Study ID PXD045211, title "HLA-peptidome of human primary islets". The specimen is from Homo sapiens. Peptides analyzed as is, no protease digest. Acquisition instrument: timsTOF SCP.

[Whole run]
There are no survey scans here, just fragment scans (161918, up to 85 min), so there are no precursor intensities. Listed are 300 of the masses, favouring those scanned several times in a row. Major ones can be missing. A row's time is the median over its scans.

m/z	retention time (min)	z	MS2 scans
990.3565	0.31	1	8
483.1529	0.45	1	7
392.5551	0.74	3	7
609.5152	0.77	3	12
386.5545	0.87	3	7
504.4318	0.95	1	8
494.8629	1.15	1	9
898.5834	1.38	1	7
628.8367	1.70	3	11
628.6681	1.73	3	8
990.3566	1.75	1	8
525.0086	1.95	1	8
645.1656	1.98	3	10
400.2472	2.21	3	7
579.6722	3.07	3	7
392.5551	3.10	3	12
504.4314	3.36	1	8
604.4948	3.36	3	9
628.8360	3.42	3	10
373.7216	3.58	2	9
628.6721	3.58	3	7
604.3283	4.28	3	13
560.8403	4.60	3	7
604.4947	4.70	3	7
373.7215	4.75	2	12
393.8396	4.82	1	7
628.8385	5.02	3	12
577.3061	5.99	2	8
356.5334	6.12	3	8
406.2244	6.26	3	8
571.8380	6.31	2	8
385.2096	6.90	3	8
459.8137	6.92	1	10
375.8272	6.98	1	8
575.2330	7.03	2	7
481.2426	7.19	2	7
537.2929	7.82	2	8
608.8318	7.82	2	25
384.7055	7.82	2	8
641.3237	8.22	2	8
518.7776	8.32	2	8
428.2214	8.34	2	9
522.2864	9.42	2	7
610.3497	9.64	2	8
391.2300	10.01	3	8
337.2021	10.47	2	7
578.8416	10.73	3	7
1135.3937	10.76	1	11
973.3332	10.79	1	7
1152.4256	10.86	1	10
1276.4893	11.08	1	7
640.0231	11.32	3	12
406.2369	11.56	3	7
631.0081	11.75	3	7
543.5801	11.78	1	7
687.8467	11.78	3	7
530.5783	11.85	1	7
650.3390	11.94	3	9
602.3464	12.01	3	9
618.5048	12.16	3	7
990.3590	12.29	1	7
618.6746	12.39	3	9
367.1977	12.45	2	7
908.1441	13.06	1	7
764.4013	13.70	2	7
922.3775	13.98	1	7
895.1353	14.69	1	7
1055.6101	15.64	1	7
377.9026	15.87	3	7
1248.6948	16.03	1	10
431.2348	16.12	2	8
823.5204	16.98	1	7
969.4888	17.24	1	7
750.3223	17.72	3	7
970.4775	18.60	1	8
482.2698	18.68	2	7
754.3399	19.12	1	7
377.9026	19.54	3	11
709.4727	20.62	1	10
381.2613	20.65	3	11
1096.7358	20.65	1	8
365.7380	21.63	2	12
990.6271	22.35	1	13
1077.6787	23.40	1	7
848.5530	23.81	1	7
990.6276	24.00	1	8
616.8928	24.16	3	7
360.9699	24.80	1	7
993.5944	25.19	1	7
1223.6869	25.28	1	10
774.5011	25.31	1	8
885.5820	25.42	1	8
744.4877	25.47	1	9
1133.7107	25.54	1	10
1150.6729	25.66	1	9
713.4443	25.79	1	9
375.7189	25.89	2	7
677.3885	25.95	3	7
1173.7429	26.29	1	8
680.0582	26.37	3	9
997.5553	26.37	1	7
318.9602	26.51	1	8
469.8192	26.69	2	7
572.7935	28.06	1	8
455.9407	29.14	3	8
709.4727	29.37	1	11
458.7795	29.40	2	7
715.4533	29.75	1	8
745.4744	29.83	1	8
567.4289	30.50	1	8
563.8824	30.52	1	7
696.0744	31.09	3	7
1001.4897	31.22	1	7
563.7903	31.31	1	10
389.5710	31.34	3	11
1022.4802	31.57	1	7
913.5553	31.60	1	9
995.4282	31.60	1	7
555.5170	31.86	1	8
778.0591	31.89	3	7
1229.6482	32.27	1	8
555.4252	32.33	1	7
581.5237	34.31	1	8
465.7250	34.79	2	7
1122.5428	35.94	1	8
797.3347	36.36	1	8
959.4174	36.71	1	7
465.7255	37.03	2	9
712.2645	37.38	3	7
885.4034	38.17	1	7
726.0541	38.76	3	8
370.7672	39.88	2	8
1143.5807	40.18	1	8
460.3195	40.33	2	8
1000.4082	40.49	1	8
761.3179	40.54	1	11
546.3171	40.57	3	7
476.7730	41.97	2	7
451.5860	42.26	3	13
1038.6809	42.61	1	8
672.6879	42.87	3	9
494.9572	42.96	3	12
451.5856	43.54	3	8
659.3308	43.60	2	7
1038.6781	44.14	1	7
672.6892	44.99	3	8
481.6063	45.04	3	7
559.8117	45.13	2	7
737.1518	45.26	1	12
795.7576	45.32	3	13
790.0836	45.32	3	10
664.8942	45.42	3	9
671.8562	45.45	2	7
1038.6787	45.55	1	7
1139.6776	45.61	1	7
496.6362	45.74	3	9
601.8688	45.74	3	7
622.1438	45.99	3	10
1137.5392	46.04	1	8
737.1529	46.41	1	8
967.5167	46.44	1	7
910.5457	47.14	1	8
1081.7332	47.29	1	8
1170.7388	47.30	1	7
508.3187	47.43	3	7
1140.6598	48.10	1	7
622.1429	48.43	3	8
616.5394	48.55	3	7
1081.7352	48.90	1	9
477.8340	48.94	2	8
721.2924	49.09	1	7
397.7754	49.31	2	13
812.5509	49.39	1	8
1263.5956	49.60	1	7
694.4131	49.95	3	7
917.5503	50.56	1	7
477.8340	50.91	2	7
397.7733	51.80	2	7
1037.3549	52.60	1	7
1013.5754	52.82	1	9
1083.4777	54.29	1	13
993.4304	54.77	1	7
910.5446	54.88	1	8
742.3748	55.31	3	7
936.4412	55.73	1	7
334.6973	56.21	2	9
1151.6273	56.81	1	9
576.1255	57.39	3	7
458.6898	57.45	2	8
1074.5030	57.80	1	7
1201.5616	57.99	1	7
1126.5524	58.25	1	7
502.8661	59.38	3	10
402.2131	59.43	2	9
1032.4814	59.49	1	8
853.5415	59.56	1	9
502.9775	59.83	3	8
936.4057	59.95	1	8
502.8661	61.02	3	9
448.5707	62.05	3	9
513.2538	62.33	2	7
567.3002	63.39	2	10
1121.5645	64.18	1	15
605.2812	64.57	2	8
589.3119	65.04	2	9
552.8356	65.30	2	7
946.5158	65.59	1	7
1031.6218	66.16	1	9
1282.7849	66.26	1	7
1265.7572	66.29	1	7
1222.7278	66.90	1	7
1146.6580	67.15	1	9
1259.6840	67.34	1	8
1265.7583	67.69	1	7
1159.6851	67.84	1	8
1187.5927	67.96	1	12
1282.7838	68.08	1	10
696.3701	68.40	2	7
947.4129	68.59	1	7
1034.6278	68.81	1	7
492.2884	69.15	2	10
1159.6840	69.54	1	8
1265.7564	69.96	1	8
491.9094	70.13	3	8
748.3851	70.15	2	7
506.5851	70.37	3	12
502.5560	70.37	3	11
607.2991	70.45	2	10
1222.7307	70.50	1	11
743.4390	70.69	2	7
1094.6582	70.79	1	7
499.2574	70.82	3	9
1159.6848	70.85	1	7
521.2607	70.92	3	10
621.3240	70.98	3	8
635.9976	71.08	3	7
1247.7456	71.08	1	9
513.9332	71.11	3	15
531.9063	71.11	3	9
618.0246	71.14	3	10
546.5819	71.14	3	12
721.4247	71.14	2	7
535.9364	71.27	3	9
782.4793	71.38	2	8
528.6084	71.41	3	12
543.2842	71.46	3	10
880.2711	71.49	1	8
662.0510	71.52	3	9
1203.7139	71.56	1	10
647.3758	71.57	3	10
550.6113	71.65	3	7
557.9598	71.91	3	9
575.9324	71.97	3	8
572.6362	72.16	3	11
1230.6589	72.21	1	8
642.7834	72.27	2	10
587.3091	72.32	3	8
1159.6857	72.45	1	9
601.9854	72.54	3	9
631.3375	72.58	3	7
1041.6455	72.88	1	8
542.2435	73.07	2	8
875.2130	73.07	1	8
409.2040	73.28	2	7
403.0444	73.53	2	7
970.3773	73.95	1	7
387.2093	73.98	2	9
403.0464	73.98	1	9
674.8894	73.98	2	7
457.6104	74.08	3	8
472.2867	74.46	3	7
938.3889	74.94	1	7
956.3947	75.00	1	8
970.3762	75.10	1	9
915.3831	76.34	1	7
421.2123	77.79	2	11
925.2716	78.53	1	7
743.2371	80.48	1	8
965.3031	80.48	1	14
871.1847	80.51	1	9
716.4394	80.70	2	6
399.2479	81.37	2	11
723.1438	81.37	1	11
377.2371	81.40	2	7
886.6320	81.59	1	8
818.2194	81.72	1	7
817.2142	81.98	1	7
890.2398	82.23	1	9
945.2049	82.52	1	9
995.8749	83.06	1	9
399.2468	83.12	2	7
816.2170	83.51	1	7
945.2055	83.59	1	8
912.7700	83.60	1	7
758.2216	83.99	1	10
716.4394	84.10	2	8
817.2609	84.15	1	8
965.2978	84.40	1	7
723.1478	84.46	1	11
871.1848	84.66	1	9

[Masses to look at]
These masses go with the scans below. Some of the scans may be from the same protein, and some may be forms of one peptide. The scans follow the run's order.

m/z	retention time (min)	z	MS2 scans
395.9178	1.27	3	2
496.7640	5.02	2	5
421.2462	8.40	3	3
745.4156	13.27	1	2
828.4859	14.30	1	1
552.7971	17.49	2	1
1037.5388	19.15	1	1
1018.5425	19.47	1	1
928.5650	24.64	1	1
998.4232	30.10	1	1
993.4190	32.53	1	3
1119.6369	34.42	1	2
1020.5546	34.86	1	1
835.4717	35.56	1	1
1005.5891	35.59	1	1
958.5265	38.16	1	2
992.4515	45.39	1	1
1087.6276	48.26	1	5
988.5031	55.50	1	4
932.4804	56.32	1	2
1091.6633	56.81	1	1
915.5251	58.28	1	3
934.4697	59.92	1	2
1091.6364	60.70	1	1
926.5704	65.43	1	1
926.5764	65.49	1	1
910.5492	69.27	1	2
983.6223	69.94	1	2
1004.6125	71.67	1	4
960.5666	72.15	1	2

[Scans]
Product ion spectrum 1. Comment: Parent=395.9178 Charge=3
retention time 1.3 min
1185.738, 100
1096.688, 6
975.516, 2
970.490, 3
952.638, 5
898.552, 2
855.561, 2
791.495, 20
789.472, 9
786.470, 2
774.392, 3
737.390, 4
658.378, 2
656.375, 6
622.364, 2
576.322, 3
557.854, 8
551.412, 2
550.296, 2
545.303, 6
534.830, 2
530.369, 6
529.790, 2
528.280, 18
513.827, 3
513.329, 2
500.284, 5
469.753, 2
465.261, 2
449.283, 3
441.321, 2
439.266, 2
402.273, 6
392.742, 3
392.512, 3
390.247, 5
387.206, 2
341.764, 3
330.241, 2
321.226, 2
Proposed sequence: RELEKKLKAA, probability 99%
Source protein: Meiosis-specific nuclear structural protein 1 (MNS1, Q8NEH6)
Assigned peaks: 1185.738 = precursor, 528.280 = b4, 530.369 = y5, 1096.688 = b9, 402.273 = y4, 656.375 = b5, 500.284 = a4, 392.742 = b6^2, 449.283 = b7^2, 513.329 = b8^2, 441.321 = KLKA internal, 321.226 = y6-17^2

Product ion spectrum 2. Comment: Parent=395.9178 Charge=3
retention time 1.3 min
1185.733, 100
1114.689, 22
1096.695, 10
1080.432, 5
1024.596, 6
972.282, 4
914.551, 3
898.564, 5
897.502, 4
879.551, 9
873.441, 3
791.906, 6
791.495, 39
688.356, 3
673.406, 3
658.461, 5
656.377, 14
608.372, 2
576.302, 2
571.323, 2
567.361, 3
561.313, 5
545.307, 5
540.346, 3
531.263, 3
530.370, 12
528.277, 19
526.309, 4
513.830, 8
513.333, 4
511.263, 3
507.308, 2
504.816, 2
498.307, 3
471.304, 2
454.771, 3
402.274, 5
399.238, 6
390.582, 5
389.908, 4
Same precursor as scan 1 and at about the same time. Shared peaks include scan 1's b4, b5, b8^2, b9, y4 and y5.
Proposed sequence: RELEKKLKAA, probability 99%
Source protein: Meiosis-specific nuclear structural protein 1 (MNS1, Q8NEH6)
Assigned peaks: 1185.733 = precursor, 528.277 = b4, 656.377 = b5, 530.370 = y5, 1096.695 = b9, 879.551 = b7-18, 399.238 = b3, 402.274 = y4, 658.461 = y6, 513.333 = b8^2, 504.816 = b8-17^2

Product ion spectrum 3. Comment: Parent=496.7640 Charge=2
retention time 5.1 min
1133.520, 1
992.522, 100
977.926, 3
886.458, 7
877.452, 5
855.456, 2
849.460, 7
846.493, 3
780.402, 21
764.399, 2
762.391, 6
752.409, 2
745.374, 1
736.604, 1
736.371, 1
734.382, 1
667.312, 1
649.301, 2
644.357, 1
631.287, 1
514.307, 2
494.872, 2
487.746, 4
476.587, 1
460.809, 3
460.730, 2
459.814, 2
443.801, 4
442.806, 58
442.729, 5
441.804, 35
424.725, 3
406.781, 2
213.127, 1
Proposed sequence: HENGKTIPP, probability 90%
Source protein: Amino acid transporter heavy chain SLC3A1 (SLC3A1, Q07837)
Assigned peaks: 992.522 = precursor, 780.402 = b7, 849.460 = a8, 762.391 = b7-18, 877.452 = b8, 487.746 = precursor-18^2, 752.409 = a7, 649.301 = b6-18, 855.456 = y8, 667.312 = b6, 213.127 = y2

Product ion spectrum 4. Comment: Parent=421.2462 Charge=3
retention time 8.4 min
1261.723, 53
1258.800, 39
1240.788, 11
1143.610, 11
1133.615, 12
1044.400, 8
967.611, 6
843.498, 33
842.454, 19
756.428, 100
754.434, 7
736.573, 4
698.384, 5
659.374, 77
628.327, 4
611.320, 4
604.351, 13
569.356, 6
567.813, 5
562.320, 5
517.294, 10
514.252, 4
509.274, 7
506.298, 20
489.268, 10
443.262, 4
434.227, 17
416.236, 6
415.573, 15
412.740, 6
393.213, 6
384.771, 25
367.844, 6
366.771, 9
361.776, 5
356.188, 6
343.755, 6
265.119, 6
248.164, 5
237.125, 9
Proposed sequence: KTYIPPKGETK, probability 99%
Source protein: High mobility group protein B1 (HMGB1, P09429) (or a close relative)
Assigned peaks: 756.428 = y7, 659.374 = y6, 1261.723 = precursor, 506.298 = b4, 434.227 = y4, 415.573 = precursor-17^3, 1133.615 = y10, 489.268 = b4-17, 237.125 = TY-28 internal, 509.274 = PPKGE internal, 265.119 = TY internal, 393.213 = b3, 562.320 = y5, 248.164 = y2, 443.262 = b8^2

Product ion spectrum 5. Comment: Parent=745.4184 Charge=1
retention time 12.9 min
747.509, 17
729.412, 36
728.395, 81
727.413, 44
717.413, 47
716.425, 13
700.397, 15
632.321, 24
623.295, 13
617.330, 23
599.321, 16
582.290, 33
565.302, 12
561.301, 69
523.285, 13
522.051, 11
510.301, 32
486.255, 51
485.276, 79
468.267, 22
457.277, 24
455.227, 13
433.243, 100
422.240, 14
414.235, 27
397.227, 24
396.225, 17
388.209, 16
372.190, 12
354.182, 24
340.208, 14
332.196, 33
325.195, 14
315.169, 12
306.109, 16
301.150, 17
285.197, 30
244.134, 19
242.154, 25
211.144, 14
Proposed sequence: LAGATANK, probability 95%
Source protein: Probable thioesterase PNKD (PNKD, Q8N490)
Assigned peaks: 433.243 = y4, 728.395 = precursor-17, 485.276 = b6, 561.301 = y6, 727.413 = precursor-18, 332.196 = y3, 582.290 = b7-17, 414.235 = b5, 242.154 = b3, 457.277 = a6, 244.134 = ATA internal, 396.225 = b5-18, 301.150 = AGAT internal, 599.321 = b7

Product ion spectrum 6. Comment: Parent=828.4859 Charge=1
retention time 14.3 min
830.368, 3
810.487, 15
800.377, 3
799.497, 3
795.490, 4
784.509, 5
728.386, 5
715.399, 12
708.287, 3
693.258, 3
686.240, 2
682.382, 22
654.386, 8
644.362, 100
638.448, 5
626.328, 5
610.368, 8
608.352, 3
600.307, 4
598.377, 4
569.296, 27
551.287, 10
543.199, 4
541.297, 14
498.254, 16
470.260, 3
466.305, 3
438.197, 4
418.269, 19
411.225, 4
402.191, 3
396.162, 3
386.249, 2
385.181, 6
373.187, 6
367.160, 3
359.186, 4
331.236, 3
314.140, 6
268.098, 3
Proposed sequence: IAPESAIK, probability 99%
Source protein: Mitochondrial adenyl nucleotide antiporter SLC25A25 (SLC25A25, Q6KCM7) (or a close relative)
Assigned peaks: 644.362 = y6, 569.296 = b6, 682.382 = b7, 418.269 = y4, 498.254 = b5, 810.487 = precursor-18, 541.297 = a6, 715.399 = y7, 551.287 = b6-18, 654.386 = a7, 314.140 = PES internal, 411.225 = b4, 470.260 = a5, 331.236 = y3

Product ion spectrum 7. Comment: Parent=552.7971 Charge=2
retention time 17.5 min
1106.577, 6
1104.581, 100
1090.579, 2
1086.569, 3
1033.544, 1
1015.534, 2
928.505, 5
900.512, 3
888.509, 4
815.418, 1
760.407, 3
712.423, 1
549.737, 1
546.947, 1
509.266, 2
Proposed sequence: SEKQRWISA, probability 90%
Source protein: Rho guanine nucleotide exchange factor 19 (ARHGEF19, Q8IW93)
Assigned peaks: 1104.581 = precursor, 928.505 = b7, 888.509 = y7, 900.512 = a7, 760.407 = y6, 1015.534 = b8, 815.418 = b6

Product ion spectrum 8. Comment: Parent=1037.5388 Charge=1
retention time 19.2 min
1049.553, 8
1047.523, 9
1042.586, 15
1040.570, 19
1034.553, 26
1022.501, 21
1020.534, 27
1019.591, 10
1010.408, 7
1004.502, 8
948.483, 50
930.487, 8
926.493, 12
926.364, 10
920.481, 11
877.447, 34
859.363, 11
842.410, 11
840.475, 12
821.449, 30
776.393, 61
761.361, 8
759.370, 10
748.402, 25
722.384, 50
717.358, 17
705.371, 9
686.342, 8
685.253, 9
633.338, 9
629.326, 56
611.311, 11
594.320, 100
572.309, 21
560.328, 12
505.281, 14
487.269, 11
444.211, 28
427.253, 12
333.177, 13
Proposed sequence: SEVQKGFTAA, probability 99%
Source protein: O(6)-methylguanine-induced apoptosis 2 (STPG1, Q5TH74)
Assigned peaks: 594.320 = y6, 776.393 = b7, 629.326 = b6, 948.483 = b9, 722.384 = y7, 877.447 = b8, 821.449 = y8, 444.211 = b4, 748.402 = a7, 572.309 = b5, 920.481 = a9, 611.311 = b6-18, 759.370 = b7-17, 705.371 = y7-17, 930.487 = b9-18

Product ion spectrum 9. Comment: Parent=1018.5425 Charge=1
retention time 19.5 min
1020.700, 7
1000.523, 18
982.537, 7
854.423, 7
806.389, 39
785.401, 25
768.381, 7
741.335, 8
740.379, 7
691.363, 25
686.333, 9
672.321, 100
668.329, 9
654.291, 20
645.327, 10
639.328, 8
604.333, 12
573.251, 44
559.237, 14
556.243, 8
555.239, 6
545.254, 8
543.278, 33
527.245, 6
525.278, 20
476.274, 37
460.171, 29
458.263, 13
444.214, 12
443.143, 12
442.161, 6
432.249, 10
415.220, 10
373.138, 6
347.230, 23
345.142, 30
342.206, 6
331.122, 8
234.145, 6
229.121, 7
Proposed sequence: VIDSQELSK, probability 99%
Source protein: Osteopontin (SPP1, P10451)
Assigned peaks: 672.321 = b6, 806.389 = y7, 476.274 = y4, 543.278 = b5, 345.142 = SQE internal, 460.171 = DSQE internal, 691.363 = y6, 785.401 = b7, 347.230 = y3, 1000.523 = precursor-18, 458.263 = y4-18, 604.333 = y5, 444.214 = IDSQ internal, 415.220 = b4, 331.122 = DSQ internal, 229.121 = ID internal, 768.381 = b7-17, 854.423 = b8-18, 234.145 = y2

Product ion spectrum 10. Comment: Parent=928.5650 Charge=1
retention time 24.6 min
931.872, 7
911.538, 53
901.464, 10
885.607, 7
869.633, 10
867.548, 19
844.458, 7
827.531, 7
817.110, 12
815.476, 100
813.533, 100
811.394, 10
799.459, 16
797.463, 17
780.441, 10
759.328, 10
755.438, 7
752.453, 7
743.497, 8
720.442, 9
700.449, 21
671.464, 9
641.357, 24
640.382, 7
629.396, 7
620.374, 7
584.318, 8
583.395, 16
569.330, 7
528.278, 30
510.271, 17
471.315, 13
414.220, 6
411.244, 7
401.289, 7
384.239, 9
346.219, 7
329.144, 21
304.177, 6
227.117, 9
Proposed sequence: DAAAKALRI, probability 99%
Source protein: Double-stranded RNA-binding protein Staufen homolog 1 (STAU1, O95793)
Assigned peaks: 813.533 = y8, 911.538 = precursor-17, 528.278 = b6, 641.357 = b7, 329.144 = b4, 510.271 = b6-18, 797.463 = b8, 583.395 = y5-17, 780.441 = b8-17, 671.464 = y6, 401.289 = y3

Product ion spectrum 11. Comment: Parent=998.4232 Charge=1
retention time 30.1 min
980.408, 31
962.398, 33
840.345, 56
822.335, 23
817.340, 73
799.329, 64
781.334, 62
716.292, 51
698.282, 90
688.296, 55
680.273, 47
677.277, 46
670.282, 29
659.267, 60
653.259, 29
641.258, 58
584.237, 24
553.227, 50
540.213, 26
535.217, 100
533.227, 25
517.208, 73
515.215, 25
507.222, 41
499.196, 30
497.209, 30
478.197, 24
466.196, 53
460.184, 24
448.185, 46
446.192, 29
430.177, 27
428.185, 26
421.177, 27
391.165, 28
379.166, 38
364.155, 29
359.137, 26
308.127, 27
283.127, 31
Proposed sequence: SAYGSSYTY, probability 99%
Source protein: YTH domain-containing family protein 1 (YTHDF1, Q9BYJ9)
Assigned peaks: 535.217 = b6-18, 698.282 = b7-18, 817.340 = b8, 799.329 = b8-18, 659.267 = y6-18, 840.345 = y7, 688.296 = a7, 466.196 = b5, 716.292 = b7, 553.227 = b6, 448.185 = b5-18, 677.277 = y6, 379.166 = b4, 980.408 = precursor-18, 283.127 = y2, 446.192 = y3, 308.127 = YGS internal, 428.185 = y3-18, 515.215 = y4-18, 533.227 = y4, 822.335 = y7-18

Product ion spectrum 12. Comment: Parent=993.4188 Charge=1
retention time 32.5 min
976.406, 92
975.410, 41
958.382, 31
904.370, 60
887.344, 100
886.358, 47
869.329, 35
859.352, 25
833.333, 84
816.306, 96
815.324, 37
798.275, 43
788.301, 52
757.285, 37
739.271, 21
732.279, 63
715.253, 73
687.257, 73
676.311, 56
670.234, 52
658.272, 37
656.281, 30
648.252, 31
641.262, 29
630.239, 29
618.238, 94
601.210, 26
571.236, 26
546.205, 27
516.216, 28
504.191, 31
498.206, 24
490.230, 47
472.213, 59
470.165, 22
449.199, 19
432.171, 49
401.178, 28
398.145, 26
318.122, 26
Proposed sequence: GEMWNNTAA, probability 99%
Source protein: High mobility group protein B1 (HMGB1, P09429) (or a close relative)
Assigned peaks: 887.344 = b8-17, 816.306 = b7-17, 618.238 = b5, 833.333 = b7, 715.253 = b6-17, 732.279 = b6, 904.370 = b8, 472.213 = y5-18, 676.311 = y6, 432.171 = MWN internal, 886.358 = b8-18, 490.230 = y5, 975.410 = precursor-18, 815.324 = b7-18, 504.191 = b4, 401.178 = NNTA internal, 601.210 = b5-17

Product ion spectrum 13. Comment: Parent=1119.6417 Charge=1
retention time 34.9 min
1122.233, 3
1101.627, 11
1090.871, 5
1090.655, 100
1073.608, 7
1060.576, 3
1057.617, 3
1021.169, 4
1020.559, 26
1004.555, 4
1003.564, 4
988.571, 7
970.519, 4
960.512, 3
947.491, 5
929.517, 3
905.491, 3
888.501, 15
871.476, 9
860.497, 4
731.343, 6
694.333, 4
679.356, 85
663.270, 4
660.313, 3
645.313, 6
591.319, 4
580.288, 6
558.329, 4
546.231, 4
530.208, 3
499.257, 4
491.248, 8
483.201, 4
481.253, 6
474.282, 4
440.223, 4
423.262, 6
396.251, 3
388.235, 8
Proposed sequence: VLIDYQRNV, probability 90%
Source protein: Exportin-1 (XPO1, O14980)
Assigned peaks: 679.356 = y5, 1020.559 = y8, 888.501 = b7, 1101.627 = precursor-18, 871.476 = b7-17, 388.235 = y3, 423.262 = b4-18, 860.497 = a7, 499.257 = y4-17

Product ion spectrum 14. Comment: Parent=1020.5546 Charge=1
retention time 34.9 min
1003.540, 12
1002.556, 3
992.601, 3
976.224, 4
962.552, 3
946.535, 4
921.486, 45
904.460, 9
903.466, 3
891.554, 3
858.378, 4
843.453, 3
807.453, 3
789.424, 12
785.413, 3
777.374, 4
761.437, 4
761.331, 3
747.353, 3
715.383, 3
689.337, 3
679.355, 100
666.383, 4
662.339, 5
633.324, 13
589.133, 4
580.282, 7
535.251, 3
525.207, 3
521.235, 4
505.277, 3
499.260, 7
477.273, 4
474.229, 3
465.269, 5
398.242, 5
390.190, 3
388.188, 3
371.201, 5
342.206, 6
Proposed sequence: LIDYQRNV, probability 98%
Source protein: Exportin-1 (XPO1, O14980)
Assigned peaks: 679.355 = y5, 633.324 = b5, 1003.540 = precursor-17, 789.424 = b6, 499.260 = y4-17, 342.206 = b3, 662.339 = y5-17, 761.437 = a6, 477.273 = a4, 903.466 = b7, 505.277 = b4, 1002.556 = precursor-18

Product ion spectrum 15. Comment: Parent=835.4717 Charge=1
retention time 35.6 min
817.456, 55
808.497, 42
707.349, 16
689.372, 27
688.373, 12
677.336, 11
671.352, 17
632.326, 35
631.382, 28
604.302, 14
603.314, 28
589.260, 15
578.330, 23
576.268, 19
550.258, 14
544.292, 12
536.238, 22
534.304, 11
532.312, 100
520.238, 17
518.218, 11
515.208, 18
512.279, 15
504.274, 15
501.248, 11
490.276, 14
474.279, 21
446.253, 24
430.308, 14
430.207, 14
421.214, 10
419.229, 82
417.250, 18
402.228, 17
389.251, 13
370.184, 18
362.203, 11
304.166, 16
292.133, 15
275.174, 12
Proposed sequence: FGVIGSQK, probability 99%
Source protein: WD repeat-containing protein 3 (WDR3, Q9UNX4)
Assigned peaks: 532.312 = y5, 419.229 = y4, 817.456 = precursor-18, 631.382 = y6, 689.372 = b7, 474.279 = b5, 417.250 = b4, 671.352 = b7-18, 304.166 = b3, 389.251 = a4, 275.174 = y2, 362.203 = y3

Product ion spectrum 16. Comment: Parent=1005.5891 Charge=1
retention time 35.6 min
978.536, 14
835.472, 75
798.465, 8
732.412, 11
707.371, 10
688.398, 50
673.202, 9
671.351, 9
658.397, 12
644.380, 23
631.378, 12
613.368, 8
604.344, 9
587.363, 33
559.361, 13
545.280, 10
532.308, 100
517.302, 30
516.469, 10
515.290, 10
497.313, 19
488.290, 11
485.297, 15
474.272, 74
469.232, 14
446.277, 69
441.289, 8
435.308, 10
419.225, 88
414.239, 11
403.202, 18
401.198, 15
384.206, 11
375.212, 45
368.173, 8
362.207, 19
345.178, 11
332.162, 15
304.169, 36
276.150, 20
Relative to scan 15, this peptide measures about 170.12 Da heavier. Recurring here: scan 15's y3, y4, y5 and y6. Shifted by that mass: scan 15's b3 to 474.272 (b5 here), b4 to 587.363 (b6 here).
Proposed sequence: AVFGVIGSQK, probability 99%
Source protein: WD repeat-containing protein 3 (WDR3, Q9UNX4)
Assigned peaks: 532.308 = y5, 419.225 = y4, 835.472 = y8, 474.272 = b5, 446.277 = a5, 688.398 = y7, 375.212 = b4, 304.169 = VFG internal, 587.363 = b6, 644.380 = b7, 362.207 = y3, 559.361 = a6, 631.378 = y6, 515.290 = y5-17, 613.368 = y6-18

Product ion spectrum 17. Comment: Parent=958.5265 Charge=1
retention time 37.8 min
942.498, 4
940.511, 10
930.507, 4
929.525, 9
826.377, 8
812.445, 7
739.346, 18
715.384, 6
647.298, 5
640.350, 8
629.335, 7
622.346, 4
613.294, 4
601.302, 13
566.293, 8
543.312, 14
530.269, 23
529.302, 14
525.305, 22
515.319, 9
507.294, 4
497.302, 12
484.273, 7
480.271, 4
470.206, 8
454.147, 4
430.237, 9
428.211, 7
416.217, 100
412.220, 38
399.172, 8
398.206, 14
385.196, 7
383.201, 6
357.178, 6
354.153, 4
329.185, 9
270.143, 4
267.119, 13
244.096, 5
Proposed sequence: SQLTLPATQ, probability 85% or TVQTIPQAT, probability 15%
Another sequence also explains some of the peaks.
Source protein: Immunoglobulin heavy constant alpha 1 (IGHA1, P01876) (or a close relative)
Assigned peaks (best match): 416.217 = y4, 412.220 = b4-18, 525.305 = b5-18, 529.302 = y5, 398.206 = y4-18, 543.312 = b5, 940.511 = precursor-18, 515.319 = a5, 430.237 = b4, 329.185 = b3, 399.172 = y4-17, 640.350 = b6, 812.445 = b8, 270.143 = PAT internal, 622.346 = b6-18

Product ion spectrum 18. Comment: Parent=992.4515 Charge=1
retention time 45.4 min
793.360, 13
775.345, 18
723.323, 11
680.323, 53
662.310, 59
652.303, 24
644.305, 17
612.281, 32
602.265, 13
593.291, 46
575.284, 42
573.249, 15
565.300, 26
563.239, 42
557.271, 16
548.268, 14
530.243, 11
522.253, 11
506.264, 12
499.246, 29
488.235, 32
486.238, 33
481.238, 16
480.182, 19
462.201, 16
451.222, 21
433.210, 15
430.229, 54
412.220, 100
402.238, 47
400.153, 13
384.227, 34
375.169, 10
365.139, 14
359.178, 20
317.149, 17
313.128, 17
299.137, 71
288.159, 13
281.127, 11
Proposed sequence: AASSIYSMY, probability 99%
Source protein: Apoptosis-stimulating of p53 protein 2 (TP53BP2, Q13625)
Assigned peaks: 412.220 = b5-18, 299.137 = b4-18, 662.310 = b7-18, 430.229 = b5, 680.323 = b7, 402.238 = a5, 593.291 = b6, 575.284 = b6-18, 565.300 = a6, 451.222 = SSIY internal, 317.149 = b4, 400.153 = y3, 288.159 = SSI internal, 793.360 = b8-18

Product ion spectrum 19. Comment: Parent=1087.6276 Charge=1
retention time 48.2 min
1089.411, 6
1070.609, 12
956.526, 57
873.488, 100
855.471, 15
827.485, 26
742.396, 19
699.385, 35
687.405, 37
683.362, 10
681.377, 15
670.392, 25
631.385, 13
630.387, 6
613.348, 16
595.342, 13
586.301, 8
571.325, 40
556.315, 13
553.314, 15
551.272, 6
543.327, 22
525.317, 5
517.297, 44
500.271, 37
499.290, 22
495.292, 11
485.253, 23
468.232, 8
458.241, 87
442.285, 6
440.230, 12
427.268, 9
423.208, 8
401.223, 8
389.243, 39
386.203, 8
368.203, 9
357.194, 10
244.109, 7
Proposed sequence: TLWGIQKEL, probability 99%
Source protein: L-lactate dehydrogenase A chain (LDHA, P00338)
Assigned peaks: 873.488 = y7, 458.241 = b4, 956.526 = b8, 517.297 = y4, 571.325 = b5, 389.243 = y3, 500.271 = y4-17, 687.405 = y6, 699.385 = b6, 827.485 = b7, 670.392 = y6-17, 485.253 = WGIQ internal, 499.290 = y4-18, 543.327 = a5, 613.348 = y5-17, 855.471 = y7-18, 681.377 = b6-18, 553.314 = b5-18, 1070.609 = precursor-17, 440.230 = b4-18, 357.194 = LWG internal, 427.268 = GIQK internal, 386.203 = QKE internal, 401.223 = b3, 244.109 = WG internal, 630.387 = y5

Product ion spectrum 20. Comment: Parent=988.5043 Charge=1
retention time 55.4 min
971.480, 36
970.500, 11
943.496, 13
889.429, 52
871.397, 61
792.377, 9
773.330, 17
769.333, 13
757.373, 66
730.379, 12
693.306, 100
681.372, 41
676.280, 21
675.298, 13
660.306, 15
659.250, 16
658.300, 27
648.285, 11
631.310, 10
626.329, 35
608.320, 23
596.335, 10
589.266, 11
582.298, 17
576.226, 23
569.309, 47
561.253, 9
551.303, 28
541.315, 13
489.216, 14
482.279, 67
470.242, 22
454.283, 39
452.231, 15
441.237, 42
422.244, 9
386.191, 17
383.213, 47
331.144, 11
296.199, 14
Proposed sequence: VPVWSGMNV, probability 99%
Source protein: L-lactate dehydrogenase A chain (LDHA, P00338)
Assigned peaks: 693.306 = y6, 482.279 = b4, 757.373 = b7, 889.429 = y8, 569.309 = b5, 383.213 = PVW internal, 454.283 = a4, 971.480 = precursor-17, 626.329 = b6, 551.303 = b5-18, 658.300 = PVWSGM internal, 608.320 = b6-18, 470.242 = PVWS internal, 676.280 = y6-17, 296.199 = b3, 489.216 = y5-18, 675.298 = y6-18, 541.315 = a5, 331.144 = WSG internal, 970.500 = precursor-18, 792.377 = y7

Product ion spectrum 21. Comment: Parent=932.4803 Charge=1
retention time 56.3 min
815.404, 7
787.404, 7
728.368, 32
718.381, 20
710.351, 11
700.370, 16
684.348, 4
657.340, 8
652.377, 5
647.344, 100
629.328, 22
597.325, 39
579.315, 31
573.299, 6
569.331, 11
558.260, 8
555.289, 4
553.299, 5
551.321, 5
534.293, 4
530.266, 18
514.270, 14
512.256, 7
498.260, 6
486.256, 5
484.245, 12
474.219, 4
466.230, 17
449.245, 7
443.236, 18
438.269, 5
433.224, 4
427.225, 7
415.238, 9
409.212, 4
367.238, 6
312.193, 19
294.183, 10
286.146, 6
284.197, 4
Proposed sequence: DVAPTLMSV, probability 99%
Source protein: Cadherin-1 (CDH1, P12830)
Assigned peaks: 647.344 = y6, 597.325 = b6, 728.368 = b7, 579.315 = b6-18, 629.328 = y6-18, 718.381 = y7, 312.193 = PTL internal, 530.266 = PTLMS internal, 443.236 = PTLM internal, 466.230 = b5-18, 700.370 = y7-18, 484.245 = b5, 710.351 = b7-18, 569.331 = a6, 294.183 = PTL-18 internal, 449.245 = y4, 815.404 = b8, 787.404 = a8, 286.146 = b3

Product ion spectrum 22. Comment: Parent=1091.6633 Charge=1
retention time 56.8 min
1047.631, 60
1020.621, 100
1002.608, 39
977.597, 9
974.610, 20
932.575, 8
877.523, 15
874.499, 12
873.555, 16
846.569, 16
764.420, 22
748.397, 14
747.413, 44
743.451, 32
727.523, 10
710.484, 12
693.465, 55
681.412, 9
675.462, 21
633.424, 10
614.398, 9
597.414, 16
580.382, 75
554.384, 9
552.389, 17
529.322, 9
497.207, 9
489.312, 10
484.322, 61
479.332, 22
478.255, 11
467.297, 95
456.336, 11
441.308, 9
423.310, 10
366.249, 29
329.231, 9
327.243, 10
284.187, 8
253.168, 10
Proposed sequence: TLLRLLYEA, probability 99%
Source protein: Eukaryotic translation initiation factor 3 subunit M (EIF3M, Q7L2H7)
Assigned peaks: 467.297 = b4-17, 580.382 = b5-17, 484.322 = b4, 693.465 = b6-17, 747.413 = y6-17, 1002.608 = b8, 764.420 = y6, 974.610 = a8, 597.414 = b5, 873.555 = b7, 877.523 = y7, 710.484 = b6, 456.336 = a4

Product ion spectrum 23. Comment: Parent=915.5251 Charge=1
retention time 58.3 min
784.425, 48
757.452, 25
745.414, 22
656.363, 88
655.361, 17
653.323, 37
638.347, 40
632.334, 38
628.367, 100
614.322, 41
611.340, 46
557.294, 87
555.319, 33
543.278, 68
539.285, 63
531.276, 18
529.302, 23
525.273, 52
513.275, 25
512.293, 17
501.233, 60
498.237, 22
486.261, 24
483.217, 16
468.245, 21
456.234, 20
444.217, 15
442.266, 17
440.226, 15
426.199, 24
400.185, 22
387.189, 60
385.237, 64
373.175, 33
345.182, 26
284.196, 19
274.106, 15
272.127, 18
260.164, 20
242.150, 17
Proposed sequence: GLLTGDVQL, probability 99%
Source protein: Superkiller complex protein 2 (SKIC2, Q15477)
Assigned peaks: 628.367 = a7, 656.363 = b7, 557.294 = b6, 385.237 = b4, 539.285 = b6-18, 387.189 = LTGD internal, 784.425 = b8, 614.322 = y6-18, 638.347 = b7-18, 632.334 = y6, 373.175 = TGDV internal, 513.275 = y5-18, 529.302 = a6, 745.414 = y7, 400.185 = GDVQ internal, 456.234 = y4-18, 260.164 = y2, 284.196 = b3, 531.276 = y5, 272.127 = GDV internal, 242.150 = y2-18, 442.266 = b5, 274.106 = TGD internal

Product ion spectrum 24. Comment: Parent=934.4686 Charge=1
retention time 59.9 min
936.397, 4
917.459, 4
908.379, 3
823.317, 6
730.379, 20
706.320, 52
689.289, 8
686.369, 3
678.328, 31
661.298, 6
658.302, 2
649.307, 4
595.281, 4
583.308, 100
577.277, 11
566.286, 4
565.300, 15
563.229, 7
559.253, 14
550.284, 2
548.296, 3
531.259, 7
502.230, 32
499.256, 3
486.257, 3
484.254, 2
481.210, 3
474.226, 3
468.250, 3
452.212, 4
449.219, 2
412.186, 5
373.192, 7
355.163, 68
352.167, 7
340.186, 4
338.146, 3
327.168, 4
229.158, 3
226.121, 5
Proposed sequence: GFFPQEPL, probability 99%
Source protein: Immunoglobulin heavy constant alpha 1 (IGHA1, P01876) (or a close relative)
Assigned peaks: 583.308 = y5, 355.163 = PQE internal, 706.320 = b6, 502.230 = FPQE internal, 678.328 = a6, 730.379 = y6, 565.300 = y5-18, 577.277 = b5, 689.289 = b6-17, 373.192 = FPQ internal, 352.167 = b3, 226.121 = PQ internal, 452.212 = PQEP internal, 340.186 = y3-18, 566.286 = y5-17, 486.257 = y4, 468.250 = y4-18, 229.158 = y2, 449.219 = b4

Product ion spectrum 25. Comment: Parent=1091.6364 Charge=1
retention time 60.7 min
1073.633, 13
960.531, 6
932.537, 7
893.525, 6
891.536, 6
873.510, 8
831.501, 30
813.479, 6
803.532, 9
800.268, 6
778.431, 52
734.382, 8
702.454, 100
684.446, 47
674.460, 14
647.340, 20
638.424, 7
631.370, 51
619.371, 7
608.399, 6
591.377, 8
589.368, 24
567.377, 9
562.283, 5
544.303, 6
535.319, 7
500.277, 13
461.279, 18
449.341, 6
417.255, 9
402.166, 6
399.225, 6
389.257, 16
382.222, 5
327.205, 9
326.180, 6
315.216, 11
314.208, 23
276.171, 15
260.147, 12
Proposed sequence: SLIFKLEEL, probability 99%
Source protein: Solute carrier family 35 member C2 (SLC35C2, Q9NQQ7)
Assigned peaks: 702.454 = b6, 778.431 = y6, 631.370 = y5, 684.446 = b6-18, 831.501 = b7, 589.368 = b5, 314.208 = b3, 461.279 = b4, 389.257 = IFK internal, 276.171 = FK internal, 674.460 = a6, 1073.633 = precursor-18, 500.277 = KLEE internal, 315.216 = b3 13C, 873.510 = y7-18, 932.537 = a8, 813.479 = b7-18, 960.531 = b8, 891.536 = y7

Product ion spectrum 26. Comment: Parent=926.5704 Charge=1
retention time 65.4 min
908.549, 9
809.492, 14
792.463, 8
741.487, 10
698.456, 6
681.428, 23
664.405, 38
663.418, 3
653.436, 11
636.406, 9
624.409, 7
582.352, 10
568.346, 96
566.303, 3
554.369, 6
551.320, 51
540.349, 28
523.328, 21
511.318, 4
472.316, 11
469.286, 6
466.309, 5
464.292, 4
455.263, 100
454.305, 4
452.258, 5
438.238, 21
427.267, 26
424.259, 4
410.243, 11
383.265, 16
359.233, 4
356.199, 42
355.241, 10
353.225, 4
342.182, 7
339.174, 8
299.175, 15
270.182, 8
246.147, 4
Proposed sequence: NALGVILQV, probability 99%
Source protein: Superkiller complex protein 2 (SKIC2, Q15477)
Assigned peaks: 455.263 = b5, 568.346 = b6, 551.320 = b6-17, 356.199 = b4, 664.405 = b7-17, 540.349 = a6, 427.267 = a5, 681.428 = b7, 438.238 = b5-17, 383.265 = LGVI internal, 299.175 = b3, 809.492 = b8, 472.316 = y4, 653.436 = a7, 355.241 = ILQ internal, 741.487 = y7, 908.549 = precursor-18, 270.182 = LGV internal, 792.463 = b8-17, 339.174 = b4-17, 554.369 = y5-17, 246.147 = y2, 454.305 = y4-18, 359.233 = y3, 663.418 = b7-18

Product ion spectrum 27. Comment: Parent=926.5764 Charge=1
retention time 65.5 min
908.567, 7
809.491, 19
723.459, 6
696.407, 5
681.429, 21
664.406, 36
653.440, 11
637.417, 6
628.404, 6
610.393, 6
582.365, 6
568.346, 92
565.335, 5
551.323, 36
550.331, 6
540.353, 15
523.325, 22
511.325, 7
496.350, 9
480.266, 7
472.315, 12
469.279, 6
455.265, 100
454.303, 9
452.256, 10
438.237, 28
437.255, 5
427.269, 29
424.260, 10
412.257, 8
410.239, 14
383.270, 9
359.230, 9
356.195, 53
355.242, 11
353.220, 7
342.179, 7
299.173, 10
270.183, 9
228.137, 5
The same precursor as scan 26 and at about the same time. Recurring here: that scan's b3, b4, b5, b6, b7, b8, y3 and y4.
Proposed sequence: NALGVILQV, probability 99%
Source protein: Superkiller complex protein 2 (SKIC2, Q15477)
Assigned peaks: 455.265 = b5, 568.346 = b6, 356.195 = b4, 551.323 = b6-17, 664.406 = b7-17, 427.269 = a5, 438.237 = b5-17, 681.429 = b7, 809.491 = b8, 540.353 = a6, 472.315 = y4, 653.440 = a7, 299.173 = b3, 359.230 = y3, 270.183 = LGV internal, 454.303 = y4-18, 383.270 = LGVI internal, 908.567 = precursor-18, 550.331 = b6-18, 628.404 = y6, 437.255 = b5-18, 228.137 = y2-18

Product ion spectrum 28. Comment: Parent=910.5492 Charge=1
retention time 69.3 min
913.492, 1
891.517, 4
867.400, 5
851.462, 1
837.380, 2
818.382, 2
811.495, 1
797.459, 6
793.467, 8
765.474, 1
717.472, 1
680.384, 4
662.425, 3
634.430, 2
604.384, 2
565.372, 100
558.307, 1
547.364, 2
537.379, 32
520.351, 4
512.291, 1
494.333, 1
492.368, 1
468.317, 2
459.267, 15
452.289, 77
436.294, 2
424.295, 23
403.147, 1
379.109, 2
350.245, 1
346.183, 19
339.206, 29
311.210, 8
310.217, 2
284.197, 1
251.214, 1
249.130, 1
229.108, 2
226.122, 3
Proposed sequence: LPAGILPMV, probability 99%
Source protein: Double-stranded RNA-binding protein Staufen homolog 1 (STAU1, O95793)
Assigned peaks: 565.372 = b6, 452.289 = b5, 537.379 = a6, 339.206 = b4, 424.295 = a5, 346.183 = y3, 459.267 = y4, 311.210 = a4, 793.467 = b8, 797.459 = y8, 662.425 = b7, 226.122 = PAG internal, 634.430 = a7, 547.364 = b6-18, 765.474 = a8, 284.197 = GIL internal, 249.130 = y2

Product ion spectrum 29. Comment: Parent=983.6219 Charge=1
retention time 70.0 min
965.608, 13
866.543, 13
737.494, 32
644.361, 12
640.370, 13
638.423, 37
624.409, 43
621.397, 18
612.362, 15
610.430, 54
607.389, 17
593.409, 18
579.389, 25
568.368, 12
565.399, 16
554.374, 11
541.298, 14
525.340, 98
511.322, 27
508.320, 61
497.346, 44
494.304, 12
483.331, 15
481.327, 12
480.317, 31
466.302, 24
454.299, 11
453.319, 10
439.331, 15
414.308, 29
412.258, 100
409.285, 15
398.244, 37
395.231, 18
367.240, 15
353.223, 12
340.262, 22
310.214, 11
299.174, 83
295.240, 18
Proposed sequence: LLLGQLVEV, probability 98%
Source protein: Mitochondrial potassium channel ATP-binding subunit (ABCB8, Q9NUT2)
Assigned peaks: 412.258 = LLGQ internal, 525.340 = b5, 299.174 = LGQ internal, 508.320 = b5-17, 610.430 = a6, 497.346 = a5, 638.423 = b6, 398.244 = GQLV internal, 737.494 = b7, 340.262 = b3, 621.397 = b6-17, 866.543 = b8, 965.608 = precursor-18, 644.361 = y6

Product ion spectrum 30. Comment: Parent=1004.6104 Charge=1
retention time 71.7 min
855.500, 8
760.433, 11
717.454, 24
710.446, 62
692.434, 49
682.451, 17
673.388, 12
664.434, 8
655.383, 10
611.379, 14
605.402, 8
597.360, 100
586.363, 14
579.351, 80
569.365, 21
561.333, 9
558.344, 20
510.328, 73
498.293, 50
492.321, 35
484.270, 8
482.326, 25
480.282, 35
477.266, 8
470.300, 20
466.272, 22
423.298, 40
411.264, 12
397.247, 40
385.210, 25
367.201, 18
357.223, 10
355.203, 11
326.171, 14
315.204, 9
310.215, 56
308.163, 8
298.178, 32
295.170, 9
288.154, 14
Proposed sequence: SISPIVLYL, probability 99%
Source protein: ORM1-like protein 2 (ORMDL2, Q53FV1)
Assigned peaks: 597.360 = b6, 579.351 = b6-18, 710.446 = b7, 310.215 = PIV internal, 498.293 = b5, 692.434 = b7-18, 423.298 = PIVL internal, 397.247 = SPIV internal, 480.282 = b5-18, 298.178 = ISP internal, 385.210 = b4, 717.454 = y6, 569.365 = a6, 470.300 = a5, 367.201 = b4-18, 682.451 = a7, 586.363 = PIVLY internal, 288.154 = b3, 411.264 = ISPI internal, 295.170 = y2, 855.500 = b8-18

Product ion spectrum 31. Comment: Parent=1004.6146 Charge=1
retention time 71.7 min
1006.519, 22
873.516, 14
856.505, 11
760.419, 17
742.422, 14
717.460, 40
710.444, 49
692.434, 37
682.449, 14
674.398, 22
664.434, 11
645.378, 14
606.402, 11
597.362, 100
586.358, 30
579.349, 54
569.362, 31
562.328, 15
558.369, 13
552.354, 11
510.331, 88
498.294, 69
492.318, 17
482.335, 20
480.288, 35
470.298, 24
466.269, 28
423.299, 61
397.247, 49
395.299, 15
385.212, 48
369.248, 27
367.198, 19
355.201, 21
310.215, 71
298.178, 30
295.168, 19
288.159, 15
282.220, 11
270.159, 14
Same precursor as scan 30 and at about the same time. The peaks in common include scan 30's b3, b4, b5, b6, b7, y2 and y6.
Proposed sequence: SISPIVLYL, probability 99%
Source protein: ORM1-like protein 2 (ORMDL2, Q53FV1)
Assigned peaks: 597.362 = b6, 310.215 = PIV internal, 498.294 = b5, 423.299 = PIVL internal, 579.349 = b6-18, 710.444 = b7, 397.247 = SPIV internal, 385.212 = b4, 717.460 = y6, 692.434 = b7-18, 480.288 = b5-18, 569.362 = a6, 586.358 = PIVLY internal, 298.178 = ISP internal, 470.298 = a5, 367.198 = b4-18, 295.168 = y2, 288.159 = b3, 682.449 = a7, 873.516 = b8

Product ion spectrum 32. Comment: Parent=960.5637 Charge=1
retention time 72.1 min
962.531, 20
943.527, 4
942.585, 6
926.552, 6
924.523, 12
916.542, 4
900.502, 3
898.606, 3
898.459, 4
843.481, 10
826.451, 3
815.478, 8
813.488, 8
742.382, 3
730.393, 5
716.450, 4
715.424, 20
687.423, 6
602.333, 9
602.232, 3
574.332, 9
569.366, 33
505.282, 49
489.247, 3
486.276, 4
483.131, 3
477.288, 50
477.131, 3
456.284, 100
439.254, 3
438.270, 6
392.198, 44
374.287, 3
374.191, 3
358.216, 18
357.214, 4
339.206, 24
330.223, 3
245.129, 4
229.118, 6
Proposed sequence: FPFIPIQV, probability 99%
Source protein: Phosphatidylinositol N-acetylglucosaminyltransferase subunit Q (PIGQ, Q9BRB3)
Assigned peaks: 456.284 = y4, 477.288 = a4, 505.282 = b4, 392.198 = b3, 569.366 = y5, 339.206 = PIQ internal, 715.424 = b6, 358.216 = PFI internal, 843.481 = b7, 574.332 = a5, 602.333 = b5, 815.478 = a7, 813.488 = y7, 438.270 = y4-18, 687.423 = a6, 943.527 = precursor-17, 245.129 = b2, 826.451 = b7-17, 439.254 = y4-17

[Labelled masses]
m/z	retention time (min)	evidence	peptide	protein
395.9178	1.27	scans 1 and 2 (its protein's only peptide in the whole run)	RELEKKLKAA	MNS1 (rests on one peptide)
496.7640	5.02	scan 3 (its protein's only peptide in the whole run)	HENGKTIPP	SLC3A1 (rests on one peptide)
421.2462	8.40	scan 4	KTYIPPKGETK	HMGB1 (or a close relative)
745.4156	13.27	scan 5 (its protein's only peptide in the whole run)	LAGATANK	PNKD (rests on one peptide)
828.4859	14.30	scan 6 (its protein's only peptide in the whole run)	IAPESAIK	SLC25A25 (or a close relative) (rests on one peptide)
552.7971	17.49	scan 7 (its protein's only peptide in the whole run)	SEKQRWISA	ARHGEF19 (rests on one peptide)
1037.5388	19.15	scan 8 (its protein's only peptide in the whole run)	SEVQKGFTAA	STPG1 (rests on one peptide)
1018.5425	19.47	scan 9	VIDSQELSK	SPP1
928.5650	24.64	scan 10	DAAAKALRI	STAU1
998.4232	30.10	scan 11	SAYGSSYTY	YTHDF1
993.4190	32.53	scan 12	GEMWNNTAA	HMGB1 (or a close relative)
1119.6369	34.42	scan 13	VLIDYQRNV	XPO1
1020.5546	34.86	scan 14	LIDYQRNV	XPO1
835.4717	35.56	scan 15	FGVIGSQK	WDR3
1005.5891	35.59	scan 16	AVFGVIGSQK	WDR3
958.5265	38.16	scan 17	SQLTLPATQ	IGHA1 (or a close relative)
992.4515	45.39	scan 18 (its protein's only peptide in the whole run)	AASSIYSMY	TP53BP2 (rests on one peptide)
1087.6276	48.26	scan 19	TLWGIQKEL	LDHA
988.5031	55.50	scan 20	VPVWSGMNV	LDHA
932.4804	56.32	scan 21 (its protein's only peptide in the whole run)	DVAPTLMSV	CDH1 (rests on one peptide)
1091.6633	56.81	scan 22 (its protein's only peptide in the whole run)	TLLRLLYEA	EIF3M (rests on one peptide)
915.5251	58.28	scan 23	GLLTGDVQL	SKIC2
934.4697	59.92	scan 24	GFFPQEPL	IGHA1 (or a close relative)
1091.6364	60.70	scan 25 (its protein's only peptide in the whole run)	SLIFKLEEL	SLC35C2 (rests on one peptide)
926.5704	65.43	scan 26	NALGVILQV	SKIC2
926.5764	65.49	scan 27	NALGVILQV	SKIC2
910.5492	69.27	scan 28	LPAGILPMV	STAU1
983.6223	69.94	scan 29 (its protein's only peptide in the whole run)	LLLGQLVEV	ABCB8 (rests on one peptide)
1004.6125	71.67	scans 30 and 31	SISPIVLYL	ORMDL2
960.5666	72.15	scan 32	FPFIPIQV	PIGQ

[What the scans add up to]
- Scans 4 and 12: 2 peptides of High mobility group protein B1 (HMGB1, P09429). These scans cover residues 76-86 and 130-138 of its 215 residues. Each could also come from a close relative.
- Scans 10 and 28: 2 peptides of Double-stranded RNA-binding protein Staufen homolog 1 (STAU1, O95793). These scans cover residues 151-159 and 413-421 of its 577 residues.
- Scans 13 and 14: 2 peptides of Exportin-1 (XPO1, O14980). These scans cover residues 784-792 of its 1071 residues.
- Scans 15 and 16: 2 peptides of WD repeat-containing protein 3 (WDR3, Q9UNX4). These scans cover residues 14-23 of its 943 residues.
- Scans 17 and 24: 2 peptides of Immunoglobulin heavy constant alpha 1 (IGHA1, P01876). These scans cover residues 30-37 and 68-76 of its 398 residues. Each could also come from a close relative.
- Scans 19 and 20: 2 peptides of L-lactate dehydrogenase A chain (LDHA, P00338). These scans cover residues 198-206 and 322-330 of its 332 residues.
- Scans 23, 26 and 27: 2 peptides of Superkiller complex protein 2 (SKIC2, Q15477). These scans cover residues 381-389 and 854-862 of its 1246 residues.